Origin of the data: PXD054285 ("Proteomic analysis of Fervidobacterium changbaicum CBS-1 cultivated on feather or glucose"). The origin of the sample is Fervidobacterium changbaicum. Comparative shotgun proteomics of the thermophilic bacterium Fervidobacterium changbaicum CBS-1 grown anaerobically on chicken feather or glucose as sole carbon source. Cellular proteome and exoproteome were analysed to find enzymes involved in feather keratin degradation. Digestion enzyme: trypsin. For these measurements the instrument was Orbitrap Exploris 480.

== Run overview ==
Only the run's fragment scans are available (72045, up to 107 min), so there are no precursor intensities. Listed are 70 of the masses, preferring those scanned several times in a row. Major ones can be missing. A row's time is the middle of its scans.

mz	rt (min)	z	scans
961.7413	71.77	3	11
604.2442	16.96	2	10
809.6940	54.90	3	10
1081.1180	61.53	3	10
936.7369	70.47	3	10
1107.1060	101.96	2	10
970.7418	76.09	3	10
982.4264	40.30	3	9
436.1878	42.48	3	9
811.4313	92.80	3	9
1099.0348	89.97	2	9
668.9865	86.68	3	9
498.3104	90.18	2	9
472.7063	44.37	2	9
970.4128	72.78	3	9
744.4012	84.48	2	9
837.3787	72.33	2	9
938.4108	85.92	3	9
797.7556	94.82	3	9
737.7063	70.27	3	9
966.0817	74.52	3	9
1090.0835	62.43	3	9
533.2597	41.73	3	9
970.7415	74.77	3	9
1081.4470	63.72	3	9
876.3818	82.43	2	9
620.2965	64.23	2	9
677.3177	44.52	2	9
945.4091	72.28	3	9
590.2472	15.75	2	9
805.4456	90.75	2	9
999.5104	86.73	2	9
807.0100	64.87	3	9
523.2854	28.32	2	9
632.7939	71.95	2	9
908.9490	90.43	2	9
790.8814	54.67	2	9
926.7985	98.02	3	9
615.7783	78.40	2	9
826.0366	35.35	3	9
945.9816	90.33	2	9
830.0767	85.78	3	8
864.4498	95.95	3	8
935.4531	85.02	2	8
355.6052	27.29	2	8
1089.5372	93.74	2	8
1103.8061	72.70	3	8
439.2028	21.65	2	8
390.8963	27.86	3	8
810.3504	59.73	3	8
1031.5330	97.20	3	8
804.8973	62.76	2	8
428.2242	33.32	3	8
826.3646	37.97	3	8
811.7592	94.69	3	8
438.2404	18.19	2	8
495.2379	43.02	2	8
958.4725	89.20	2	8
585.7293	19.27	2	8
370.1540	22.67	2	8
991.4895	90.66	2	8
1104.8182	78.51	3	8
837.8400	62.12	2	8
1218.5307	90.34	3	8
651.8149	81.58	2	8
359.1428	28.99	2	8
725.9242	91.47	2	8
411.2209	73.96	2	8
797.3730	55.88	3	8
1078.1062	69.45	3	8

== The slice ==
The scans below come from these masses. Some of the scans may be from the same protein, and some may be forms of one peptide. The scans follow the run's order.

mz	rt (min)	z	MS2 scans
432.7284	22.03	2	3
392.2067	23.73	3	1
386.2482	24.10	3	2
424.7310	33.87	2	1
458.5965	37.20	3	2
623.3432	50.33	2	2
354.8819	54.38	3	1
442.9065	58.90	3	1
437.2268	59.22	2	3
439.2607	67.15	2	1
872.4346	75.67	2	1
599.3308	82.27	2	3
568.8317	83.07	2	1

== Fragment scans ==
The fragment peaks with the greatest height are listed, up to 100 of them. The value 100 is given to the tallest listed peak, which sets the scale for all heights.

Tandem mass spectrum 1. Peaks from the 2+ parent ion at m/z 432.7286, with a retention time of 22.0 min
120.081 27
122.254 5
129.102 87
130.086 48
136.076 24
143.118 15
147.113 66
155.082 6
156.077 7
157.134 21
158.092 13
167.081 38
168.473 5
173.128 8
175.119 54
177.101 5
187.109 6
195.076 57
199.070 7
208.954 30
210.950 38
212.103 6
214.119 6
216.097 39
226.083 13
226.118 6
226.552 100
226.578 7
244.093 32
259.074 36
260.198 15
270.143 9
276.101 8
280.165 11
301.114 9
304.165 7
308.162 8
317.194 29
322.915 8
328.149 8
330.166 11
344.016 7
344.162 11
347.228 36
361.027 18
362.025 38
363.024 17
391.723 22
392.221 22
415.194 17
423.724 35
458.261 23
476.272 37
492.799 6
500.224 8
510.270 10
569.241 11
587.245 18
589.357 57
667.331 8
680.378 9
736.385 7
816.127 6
Best match: QM[Oxidation]IESLK (confidence 0.99)
Source protein: Preprotein translocase subunit YajC (yajC, A0ABX5QSK2)
Ion assignments:
129.102 y1-H2O
130.086 y1-NH3
147.113 y1
212.103 b2-CH4SO
259.074 b2-NH3
260.198 y2
276.101 b2
330.166 int. IES
347.228 y3
423.724 precursor-H2O++
458.261 y4-H2O
476.272 y4
500.224 b4-H2O
587.245 b5-H2O
589.357 y5
736.385 y6

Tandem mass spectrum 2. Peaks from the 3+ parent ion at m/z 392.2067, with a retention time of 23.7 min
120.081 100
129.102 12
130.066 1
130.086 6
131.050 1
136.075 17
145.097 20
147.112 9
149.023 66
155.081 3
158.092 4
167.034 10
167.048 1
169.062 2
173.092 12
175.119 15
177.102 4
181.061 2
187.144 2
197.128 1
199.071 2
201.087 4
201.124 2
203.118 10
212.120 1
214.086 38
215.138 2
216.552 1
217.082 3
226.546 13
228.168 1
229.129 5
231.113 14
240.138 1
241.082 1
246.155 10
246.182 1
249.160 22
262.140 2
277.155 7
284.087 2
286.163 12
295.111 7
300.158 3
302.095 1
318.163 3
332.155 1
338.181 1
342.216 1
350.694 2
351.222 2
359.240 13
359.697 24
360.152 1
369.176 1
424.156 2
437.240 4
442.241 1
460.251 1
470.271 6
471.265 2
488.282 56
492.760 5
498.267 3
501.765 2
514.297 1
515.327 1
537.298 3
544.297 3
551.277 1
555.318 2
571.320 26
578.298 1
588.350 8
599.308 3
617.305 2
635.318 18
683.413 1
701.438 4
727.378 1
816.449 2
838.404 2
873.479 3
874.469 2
Best match: TAEGDIGRLDK (confidence 0.99)
Source protein: LytR family transcriptional regulator (CBS1_07875, A0ABX5QU11)
Ion assignments:
129.102 y1-H2O
130.086 y1-NH3
145.097 a2
147.112 y1
155.081 b2-H2O
173.092 b2
262.140 y2
286.163 y5-NH3++
342.216 y6-H2O++
351.222 y6++
437.240 y8++
492.760 y9-H2O++
501.765 y9++
514.297 y4-NH3
571.320 y5-NH3
588.350 y5
683.413 y6-H2O
701.438 y6
816.449 y7
873.479 y8

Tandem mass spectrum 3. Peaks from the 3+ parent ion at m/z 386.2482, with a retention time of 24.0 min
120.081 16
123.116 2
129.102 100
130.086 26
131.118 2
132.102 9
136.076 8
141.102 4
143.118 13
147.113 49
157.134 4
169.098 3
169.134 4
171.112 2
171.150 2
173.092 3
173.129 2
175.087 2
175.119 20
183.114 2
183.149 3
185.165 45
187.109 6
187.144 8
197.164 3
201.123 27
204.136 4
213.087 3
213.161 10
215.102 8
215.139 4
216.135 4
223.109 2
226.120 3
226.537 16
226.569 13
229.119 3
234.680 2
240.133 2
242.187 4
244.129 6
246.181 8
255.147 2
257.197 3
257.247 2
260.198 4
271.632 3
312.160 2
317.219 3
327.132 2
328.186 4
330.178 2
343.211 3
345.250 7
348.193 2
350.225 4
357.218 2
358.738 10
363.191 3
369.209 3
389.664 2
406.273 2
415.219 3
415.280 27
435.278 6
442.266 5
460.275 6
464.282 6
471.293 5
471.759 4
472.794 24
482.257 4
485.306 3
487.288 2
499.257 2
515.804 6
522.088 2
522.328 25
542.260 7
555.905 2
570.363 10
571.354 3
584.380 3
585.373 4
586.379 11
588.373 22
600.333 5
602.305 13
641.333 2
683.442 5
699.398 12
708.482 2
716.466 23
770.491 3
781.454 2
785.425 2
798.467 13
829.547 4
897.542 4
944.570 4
Best match: IVDIKKDVVK (confidence 0.99)
Source protein: Preprotein translocase subunit YajC (yajC, A0ABX5QSK2)
Ion assignments:
129.102 y1-H2O
130.086 y1-NH3
147.113 y1
173.129 y3++
185.165 a2
187.109 int. VD-CO
201.123 int. DI-CO
213.161 b2
215.102 int. VD
216.135 int. KD-CO
229.119 int. DI
242.187 int. IK
244.129 int. KD
246.181 y2
257.197 int. KK
328.186 b3
345.250 y3
350.225 y6-NH3++
358.738 y6++
406.273 y7-H2O++
415.280 y7++
442.266 y4-H2O
460.275 y4
464.282 y8-NH3++
471.293 int. KKDV
472.794 y8++
485.306 int. DIKK
522.328 y9++
570.363 y5-H2O
588.373 y5
716.466 y6
829.547 y7
944.570 y8

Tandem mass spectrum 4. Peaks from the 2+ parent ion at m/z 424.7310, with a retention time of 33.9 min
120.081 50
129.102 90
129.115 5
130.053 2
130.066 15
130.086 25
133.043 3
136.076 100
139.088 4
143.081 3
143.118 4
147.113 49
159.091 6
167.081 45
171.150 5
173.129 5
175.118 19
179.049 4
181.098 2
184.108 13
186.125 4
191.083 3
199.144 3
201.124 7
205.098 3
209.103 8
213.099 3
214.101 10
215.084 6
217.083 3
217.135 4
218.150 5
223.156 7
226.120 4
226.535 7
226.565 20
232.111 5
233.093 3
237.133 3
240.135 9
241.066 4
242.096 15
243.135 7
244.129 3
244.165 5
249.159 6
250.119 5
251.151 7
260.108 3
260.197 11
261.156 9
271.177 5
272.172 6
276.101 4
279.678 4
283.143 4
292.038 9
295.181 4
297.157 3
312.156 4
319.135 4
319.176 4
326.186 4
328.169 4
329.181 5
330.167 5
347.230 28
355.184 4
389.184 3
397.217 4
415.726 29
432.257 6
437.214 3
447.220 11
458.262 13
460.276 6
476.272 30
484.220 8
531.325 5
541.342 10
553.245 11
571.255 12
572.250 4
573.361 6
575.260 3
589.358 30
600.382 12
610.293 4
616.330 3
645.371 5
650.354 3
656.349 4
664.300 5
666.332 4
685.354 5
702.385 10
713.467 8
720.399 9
Compared with scan 1, this peptide measures about 16.00 Da lighter. Recurring here: scan 1's y1, y2, y3, y4 and y5. Shifted by that mass: scan 1's b2 to 260.108, y6 to 720.399.
Best match: QMIESLK (confidence 0.99)
Source protein: Preprotein translocase subunit YajC (yajC, A0ABX5QSK2)
Ion assignments:
129.102 y1-H2O
130.086 y1-NH3
147.113 y1
232.111 a2
242.096 b2-H2O
260.108 b2
260.197 y2
295.181 y5++
312.156 int. IES-H2O
330.167 int. IES
347.230 y3
355.184 b3-H2O
415.726 precursor-H2O++
458.262 y4-H2O
476.272 y4
484.220 b4-H2O
571.255 b5-H2O
589.358 y5
702.385 y6-H2O
720.399 y6
Probably mixed in: FGNVIGSR/2 at m/z 425.23, with y1 175.118, b2 205.098, y3 319.176, y4 432.257, y5 531.325, y6 645.371

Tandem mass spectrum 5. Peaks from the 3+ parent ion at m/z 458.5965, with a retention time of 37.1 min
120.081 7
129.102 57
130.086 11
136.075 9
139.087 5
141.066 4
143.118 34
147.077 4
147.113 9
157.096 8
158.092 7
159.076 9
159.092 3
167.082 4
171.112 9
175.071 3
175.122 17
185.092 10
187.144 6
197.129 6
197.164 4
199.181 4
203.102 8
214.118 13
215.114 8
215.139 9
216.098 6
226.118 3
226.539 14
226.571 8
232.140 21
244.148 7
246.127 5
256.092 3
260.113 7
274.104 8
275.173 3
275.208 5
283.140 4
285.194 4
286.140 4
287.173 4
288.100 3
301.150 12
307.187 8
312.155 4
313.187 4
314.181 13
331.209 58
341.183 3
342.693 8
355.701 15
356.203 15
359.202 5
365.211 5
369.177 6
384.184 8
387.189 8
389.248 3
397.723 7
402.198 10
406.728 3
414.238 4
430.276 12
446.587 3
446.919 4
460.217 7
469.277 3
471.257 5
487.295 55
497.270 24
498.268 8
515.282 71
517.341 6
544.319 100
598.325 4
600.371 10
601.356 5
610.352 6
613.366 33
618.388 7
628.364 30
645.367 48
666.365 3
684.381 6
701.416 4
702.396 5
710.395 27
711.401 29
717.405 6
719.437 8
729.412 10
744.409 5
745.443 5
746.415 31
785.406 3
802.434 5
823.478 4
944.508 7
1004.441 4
Best match: KGDTIITTGGVVGR (confidence 0.99)
Source protein: Preprotein translocase subunit YajC (yajC, A0ABX5QSK2)
Ion assignments:
129.102 int. GV-CO
141.066 int. TG-H2O
157.096 int. GV
158.092 y1-NH3
159.076 int. TG
185.092 int. TT-H2O
187.144 int. TI-CO
197.129 int. TI-H2O
203.102 int. TT
214.118 int. GGV
215.114 y2-NH3
215.139 int. TI
216.098 int. TGG
232.140 y2
256.092 int. GDT-H2O
274.104 int. GDT
283.140 b3-H2O
301.150 b3
313.187 int. GGVV
314.181 y3-NH3
331.209 y3
356.203 b7-H2O++
365.211 b7++
384.184 b4-H2O
387.189 int. GDTI
402.198 b4
406.728 b8-H2O++
430.276 y4
487.295 y5
497.270 b5-H2O
515.282 b5
544.319 y6
600.371 a6
610.352 b6-H2O
628.364 b6
645.367 y7
701.416 a7
711.401 b7-H2O
729.412 b7
746.415 y8
944.508 b10

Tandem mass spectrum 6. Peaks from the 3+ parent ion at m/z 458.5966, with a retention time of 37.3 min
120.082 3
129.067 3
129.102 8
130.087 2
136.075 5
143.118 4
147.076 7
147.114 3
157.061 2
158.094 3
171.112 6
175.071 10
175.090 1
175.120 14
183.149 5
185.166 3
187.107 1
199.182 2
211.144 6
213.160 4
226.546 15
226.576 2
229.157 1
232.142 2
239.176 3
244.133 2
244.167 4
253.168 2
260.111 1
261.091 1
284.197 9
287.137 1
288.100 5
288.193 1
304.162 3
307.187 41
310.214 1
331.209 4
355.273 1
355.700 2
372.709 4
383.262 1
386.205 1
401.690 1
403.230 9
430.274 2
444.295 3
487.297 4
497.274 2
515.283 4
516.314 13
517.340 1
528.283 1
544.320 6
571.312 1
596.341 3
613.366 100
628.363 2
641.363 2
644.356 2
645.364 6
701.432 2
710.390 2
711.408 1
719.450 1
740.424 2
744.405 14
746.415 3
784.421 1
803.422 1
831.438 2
Same precursor as scan 5 and at about the same time. The peaks in common include scan 5's b6, y2, y3, y4, y5, y6, y7 and y8.
Best match: KGDTIITTGGVVGR (confidence 0.90)
Source protein: Preprotein translocase subunit YajC (yajC, A0ABX5QSK2)
Ion assignments:
158.094 y1-NH3
175.120 y1
232.142 y2
331.209 y3
430.274 y4
487.297 y5
497.274 b5-H2O
515.283 b5
544.320 y6
628.363 b6
645.364 y7
711.408 b7-H2O
746.415 y8

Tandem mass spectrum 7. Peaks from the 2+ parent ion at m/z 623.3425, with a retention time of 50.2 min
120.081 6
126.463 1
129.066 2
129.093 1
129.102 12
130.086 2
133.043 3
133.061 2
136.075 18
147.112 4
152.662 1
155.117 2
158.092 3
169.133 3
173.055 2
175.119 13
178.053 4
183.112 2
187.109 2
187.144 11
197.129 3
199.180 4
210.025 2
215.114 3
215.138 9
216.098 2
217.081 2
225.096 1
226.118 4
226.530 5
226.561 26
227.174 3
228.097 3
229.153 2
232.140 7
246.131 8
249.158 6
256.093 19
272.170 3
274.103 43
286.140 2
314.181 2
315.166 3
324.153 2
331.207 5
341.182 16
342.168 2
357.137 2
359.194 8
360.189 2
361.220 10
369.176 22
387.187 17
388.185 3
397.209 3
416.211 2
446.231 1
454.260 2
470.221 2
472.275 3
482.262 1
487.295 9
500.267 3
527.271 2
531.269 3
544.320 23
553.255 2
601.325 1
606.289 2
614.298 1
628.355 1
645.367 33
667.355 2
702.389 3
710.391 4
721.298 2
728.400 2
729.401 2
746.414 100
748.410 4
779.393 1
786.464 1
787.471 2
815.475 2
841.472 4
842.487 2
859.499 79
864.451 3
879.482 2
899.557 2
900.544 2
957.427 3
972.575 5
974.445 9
Against scan 5, the neutral mass is about 128.10 Da lighter. The peaks in common include scan 5's y2, y3, y5, y6, y7 and y8. Moved by the same mass: that scan's b3 to 173.055 (b2 here), b4 to 274.103 (b3 here), b5 to 387.187 (b4 here), b6 to 500.267 (b5 here).
Best match: GDTIITTGGVVGR (confidence 0.99)
Source protein: Preprotein translocase subunit YajC (yajC, A0ABX5QSK2)
Ion assignments:
158.092 y1-NH3
173.055 b2
175.119 y1
187.144 int. TI-CO
197.129 int. TI-H2O
199.180 int. II-CO
215.114 y2-NH3
215.138 int. TI
216.098 int. TGG
217.081 int. DT
227.174 int. II
232.140 y2
256.093 b3-H2O
274.103 b3
314.181 y3-NH3
315.166 int. TGGV
331.207 y3
359.194 a4
369.176 b4-H2O
387.187 b4
472.275 a5
482.262 b5-H2O
487.295 y5
500.267 b5
544.320 y6
645.367 y7
728.400 y8-H2O
746.414 y8
859.499 y9
972.575 y10

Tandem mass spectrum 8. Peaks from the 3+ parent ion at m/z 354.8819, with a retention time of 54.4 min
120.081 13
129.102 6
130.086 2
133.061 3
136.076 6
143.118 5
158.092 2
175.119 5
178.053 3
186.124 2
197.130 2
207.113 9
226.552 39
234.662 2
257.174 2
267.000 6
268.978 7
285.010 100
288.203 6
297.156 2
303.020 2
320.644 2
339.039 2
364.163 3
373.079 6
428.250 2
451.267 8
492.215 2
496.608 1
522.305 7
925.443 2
Best match: GKELLAYLR (confidence 0.99)
Source protein: LytR family transcriptional regulator (CBS1_07875, A0ABX5QU11)
Ion assignments:
136.076 immonium Y
158.092 y1-NH3
175.119 y1
186.124 b2
288.203 y2
297.156 b3-H2O
428.250 b4
451.267 y3
522.305 y4

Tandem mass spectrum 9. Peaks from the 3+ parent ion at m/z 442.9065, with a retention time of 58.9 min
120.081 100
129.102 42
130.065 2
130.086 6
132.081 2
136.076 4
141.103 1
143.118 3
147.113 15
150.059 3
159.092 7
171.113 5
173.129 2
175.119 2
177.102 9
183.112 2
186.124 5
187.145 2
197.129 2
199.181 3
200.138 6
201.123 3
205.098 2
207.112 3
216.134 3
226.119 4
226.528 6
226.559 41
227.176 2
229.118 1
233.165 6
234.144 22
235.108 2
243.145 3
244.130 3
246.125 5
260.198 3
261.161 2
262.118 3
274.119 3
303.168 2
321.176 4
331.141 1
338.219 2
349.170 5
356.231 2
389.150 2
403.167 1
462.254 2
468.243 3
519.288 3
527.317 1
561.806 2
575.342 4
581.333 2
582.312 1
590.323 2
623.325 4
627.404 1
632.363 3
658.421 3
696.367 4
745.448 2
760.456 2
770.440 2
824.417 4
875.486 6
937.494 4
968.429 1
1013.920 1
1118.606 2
Best match: FGGKIENLFSSK (confidence 0.99)
Source protein: LytR family transcriptional regulator (CBS1_07875, A0ABX5QU11)
Ion assignments:
120.081 immonium F
129.102 y1-H2O
130.086 y1-NH3
147.113 y1
177.102 a2
186.124 int. GK
205.098 b2
207.112 int. FS-CO
216.134 y2-H2O
233.165 int. LF-CO
234.144 y2
235.108 int. FS
243.145 b5-H2O++
261.161 int. LF
262.118 b3
303.168 y3-H2O
321.176 y3
356.231 int. GGKI
468.243 y4
561.806 y10++
581.333 y5
590.323 y11++
824.417 y7
937.494 y8

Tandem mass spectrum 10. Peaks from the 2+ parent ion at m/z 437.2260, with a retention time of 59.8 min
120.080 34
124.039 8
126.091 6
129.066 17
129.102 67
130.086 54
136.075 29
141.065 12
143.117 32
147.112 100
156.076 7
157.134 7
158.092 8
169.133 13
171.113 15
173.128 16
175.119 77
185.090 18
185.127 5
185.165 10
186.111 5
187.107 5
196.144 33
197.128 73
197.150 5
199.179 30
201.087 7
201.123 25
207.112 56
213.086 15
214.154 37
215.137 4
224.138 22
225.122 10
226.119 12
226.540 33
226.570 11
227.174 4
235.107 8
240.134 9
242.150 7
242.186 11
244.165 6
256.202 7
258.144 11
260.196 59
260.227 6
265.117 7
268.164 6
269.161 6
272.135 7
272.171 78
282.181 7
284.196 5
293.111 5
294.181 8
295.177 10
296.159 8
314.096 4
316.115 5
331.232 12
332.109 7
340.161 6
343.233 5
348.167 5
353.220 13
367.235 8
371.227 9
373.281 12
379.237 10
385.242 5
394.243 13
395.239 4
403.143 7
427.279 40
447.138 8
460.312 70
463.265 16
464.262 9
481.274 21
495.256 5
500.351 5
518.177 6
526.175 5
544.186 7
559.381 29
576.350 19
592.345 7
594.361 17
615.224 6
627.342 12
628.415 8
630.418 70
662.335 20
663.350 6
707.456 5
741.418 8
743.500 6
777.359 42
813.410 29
Best match: no confident match

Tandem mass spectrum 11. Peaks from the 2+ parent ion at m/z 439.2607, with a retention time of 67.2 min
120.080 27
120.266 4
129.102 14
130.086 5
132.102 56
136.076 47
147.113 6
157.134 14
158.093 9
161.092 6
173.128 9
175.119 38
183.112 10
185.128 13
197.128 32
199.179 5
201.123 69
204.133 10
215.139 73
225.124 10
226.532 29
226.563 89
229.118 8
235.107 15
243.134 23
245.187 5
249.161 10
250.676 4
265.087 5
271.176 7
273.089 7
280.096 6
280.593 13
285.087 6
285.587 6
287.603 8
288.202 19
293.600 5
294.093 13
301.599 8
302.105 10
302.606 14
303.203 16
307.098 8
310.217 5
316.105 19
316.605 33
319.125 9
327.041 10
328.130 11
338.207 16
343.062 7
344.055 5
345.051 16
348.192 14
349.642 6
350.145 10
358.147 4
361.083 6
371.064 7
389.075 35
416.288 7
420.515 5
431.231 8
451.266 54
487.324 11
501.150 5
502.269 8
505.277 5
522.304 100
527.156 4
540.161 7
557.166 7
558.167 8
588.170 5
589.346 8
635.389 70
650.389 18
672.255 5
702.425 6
Compared with scan 8, this peptide measures about 185.12 Da lighter. The peaks in common include that scan's y1, y2, y3 and y4. Moved by the same mass: scan 8's b4 to 243.134 (b2 here).
Best match: ELLAYLR (confidence 0.98)
Source protein: LytR family transcriptional regulator (CBS1_07875, A0ABX5QU11)
Ion assignments:
136.076 immonium Y
158.093 y1-NH3
175.119 y1
215.139 a2
225.124 b2-H2O
243.134 b2
271.176 y2-NH3
288.202 y2
338.207 b3-H2O
348.192 int. LAY
451.266 y3
505.277 y4-NH3
522.304 y4
635.389 y5
Probably mixed in: DLYAIVGK/2 at m/z 439.75, with y1 147.113, y2 204.133, b2 229.118, y3 303.203, y4 416.288, y5 487.324, y6 650.389

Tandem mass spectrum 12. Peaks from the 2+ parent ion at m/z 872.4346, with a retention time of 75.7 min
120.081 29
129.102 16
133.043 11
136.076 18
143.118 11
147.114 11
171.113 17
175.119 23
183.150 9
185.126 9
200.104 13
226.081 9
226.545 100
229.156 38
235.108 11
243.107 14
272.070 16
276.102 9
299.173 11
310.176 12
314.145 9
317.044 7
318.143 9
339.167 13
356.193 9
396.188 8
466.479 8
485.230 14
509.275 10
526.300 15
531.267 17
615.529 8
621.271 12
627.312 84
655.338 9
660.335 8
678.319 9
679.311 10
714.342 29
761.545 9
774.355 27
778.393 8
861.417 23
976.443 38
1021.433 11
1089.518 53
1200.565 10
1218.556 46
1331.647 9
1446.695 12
Best match: VAQNLEIDFSPGYYK (confidence 0.99)
Source protein: LytR family transcriptional regulator (CBS1_07875, A0ABX5QU11)
Ion assignments:
120.081 immonium F
129.102 y1-H2O
136.076 immonium Y
143.118 a2
147.114 y1
171.113 b2
200.104 int. AQ
235.108 int. FS
243.107 int. QN
299.173 b3
310.176 y2
314.145 int. AQN
318.143 int. PGY
356.193 int. QNL
396.188 b4-NH3
509.275 b5-NH3
526.300 b5
627.312 y5
655.338 b6
714.342 y6
861.417 y7
976.443 y8
1089.518 y9
1200.565 y10-H2O
1218.556 y10
1331.647 y11

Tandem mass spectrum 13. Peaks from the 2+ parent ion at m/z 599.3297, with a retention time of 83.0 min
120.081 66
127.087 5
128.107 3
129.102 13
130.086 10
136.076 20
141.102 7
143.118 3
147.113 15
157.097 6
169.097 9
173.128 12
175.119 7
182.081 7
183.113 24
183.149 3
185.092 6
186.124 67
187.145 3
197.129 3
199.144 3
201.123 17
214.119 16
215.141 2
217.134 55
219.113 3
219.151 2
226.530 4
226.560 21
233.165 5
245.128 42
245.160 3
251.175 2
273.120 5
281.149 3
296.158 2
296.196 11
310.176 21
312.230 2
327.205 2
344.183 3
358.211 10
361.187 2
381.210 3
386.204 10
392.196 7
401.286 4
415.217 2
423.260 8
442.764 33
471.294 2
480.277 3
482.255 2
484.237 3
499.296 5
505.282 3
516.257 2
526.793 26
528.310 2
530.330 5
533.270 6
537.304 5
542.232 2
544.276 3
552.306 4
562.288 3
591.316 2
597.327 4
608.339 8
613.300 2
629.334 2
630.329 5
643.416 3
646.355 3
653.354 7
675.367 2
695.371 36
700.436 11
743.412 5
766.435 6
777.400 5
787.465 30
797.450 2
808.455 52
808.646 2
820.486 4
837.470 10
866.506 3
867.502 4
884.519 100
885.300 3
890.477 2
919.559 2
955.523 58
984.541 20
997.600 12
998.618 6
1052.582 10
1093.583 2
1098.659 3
Best match: NVFALTELYK (confidence 0.99)
Source protein: LytR family transcriptional regulator (CBS1_07875, A0ABX5QU11)
Ion assignments:
120.081 immonium F
129.102 y1-H2O
130.086 y1-NH3
136.076 immonium Y
147.113 y1
186.124 a2
214.119 b2
310.176 y2
344.183 int. LTE
361.187 b3
415.217 int. ALTE
423.260 y3
552.306 y4
629.334 b6-NH3
646.355 b6
653.354 y5
766.435 y6
837.470 y7
984.541 y8
Probably mixed in: FPFLSANIYK/2 at m/z 600.33, with b2 245.128, b3 392.196, b4 505.282, y4 537.304, y5 608.339, y6 695.371, y7 808.455, b8 890.477, y8 955.523, y9 1052.582

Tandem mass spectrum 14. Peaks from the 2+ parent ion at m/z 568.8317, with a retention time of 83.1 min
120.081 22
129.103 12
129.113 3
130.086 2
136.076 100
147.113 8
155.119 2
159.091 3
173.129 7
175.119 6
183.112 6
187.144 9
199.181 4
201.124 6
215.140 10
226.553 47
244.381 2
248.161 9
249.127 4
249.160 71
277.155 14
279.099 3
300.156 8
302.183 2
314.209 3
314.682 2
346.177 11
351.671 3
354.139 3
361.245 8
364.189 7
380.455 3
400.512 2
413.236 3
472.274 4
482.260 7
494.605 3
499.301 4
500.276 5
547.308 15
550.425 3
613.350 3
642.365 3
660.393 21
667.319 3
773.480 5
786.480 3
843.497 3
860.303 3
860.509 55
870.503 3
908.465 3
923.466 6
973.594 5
Best match: YLSIIGELTK (confidence 0.99)
Source protein: LytR family transcriptional regulator (CBS1_07875, A0ABX5QU11)
Ion assignments:
129.103 y1-H2O
130.086 y1-NH3
136.076 immonium Y
147.113 y1
173.129 int. LS-CO
183.112 int. LS-H2O
187.144 int. LT-CO
201.124 int. LS
215.140 int. LT
248.161 y2
249.160 a2
277.155 b2
300.156 int. IGE
314.209 int. LSI
346.177 b3-H2O
361.245 y3
364.189 b3
472.274 y4-H2O
547.308 y5
660.393 y6
773.480 y7
860.509 y8
973.594 y9

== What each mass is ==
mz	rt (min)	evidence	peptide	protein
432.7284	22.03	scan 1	QM[Oxidation]IESLK	yajC
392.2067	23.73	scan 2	TAEGDIGRLDK	LytR family transcriptional regulator (A0ABX5QU11)
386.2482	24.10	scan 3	IVDIKKDVVK	yajC
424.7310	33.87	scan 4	QMIESLK	yajC
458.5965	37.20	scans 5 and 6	KGDTIITTGGVVGR	yajC
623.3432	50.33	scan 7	GDTIITTGGVVGR	yajC
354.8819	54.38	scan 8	GKELLAYLR	LytR family transcriptional regulator (A0ABX5QU11)
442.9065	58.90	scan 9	FGGKIENLFSSK	LytR family transcriptional regulator (A0ABX5QU11)
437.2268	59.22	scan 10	unknown	-
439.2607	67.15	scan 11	ELLAYLR	LytR family transcriptional regulator (A0ABX5QU11)
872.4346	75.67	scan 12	VAQNLEIDFSPGYYK	LytR family transcriptional regulator (A0ABX5QU11)
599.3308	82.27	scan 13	NVFALTELYK	LytR family transcriptional regulator (A0ABX5QU11)
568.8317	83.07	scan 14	YLSIIGELTK	LytR family transcriptional regulator (A0ABX5QU11)

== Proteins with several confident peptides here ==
- Scans 1, 3, 4, 5, 6 and 7: 4 peptides of Preprotein translocase subunit YajC (yajC, A0ABX5QSK2). These scans cover residues 57-87 of its 122 residues.
- Scans 2, 8, 9, 11, 12, 13 and 14: 7 peptides of LytR family transcriptional regulator (CBS1_07875, A0ABX5QU11). These scans cover residues 146-160, 163-171, 175-185, 201-210, 293-304 and 366-375 of its 396 residues.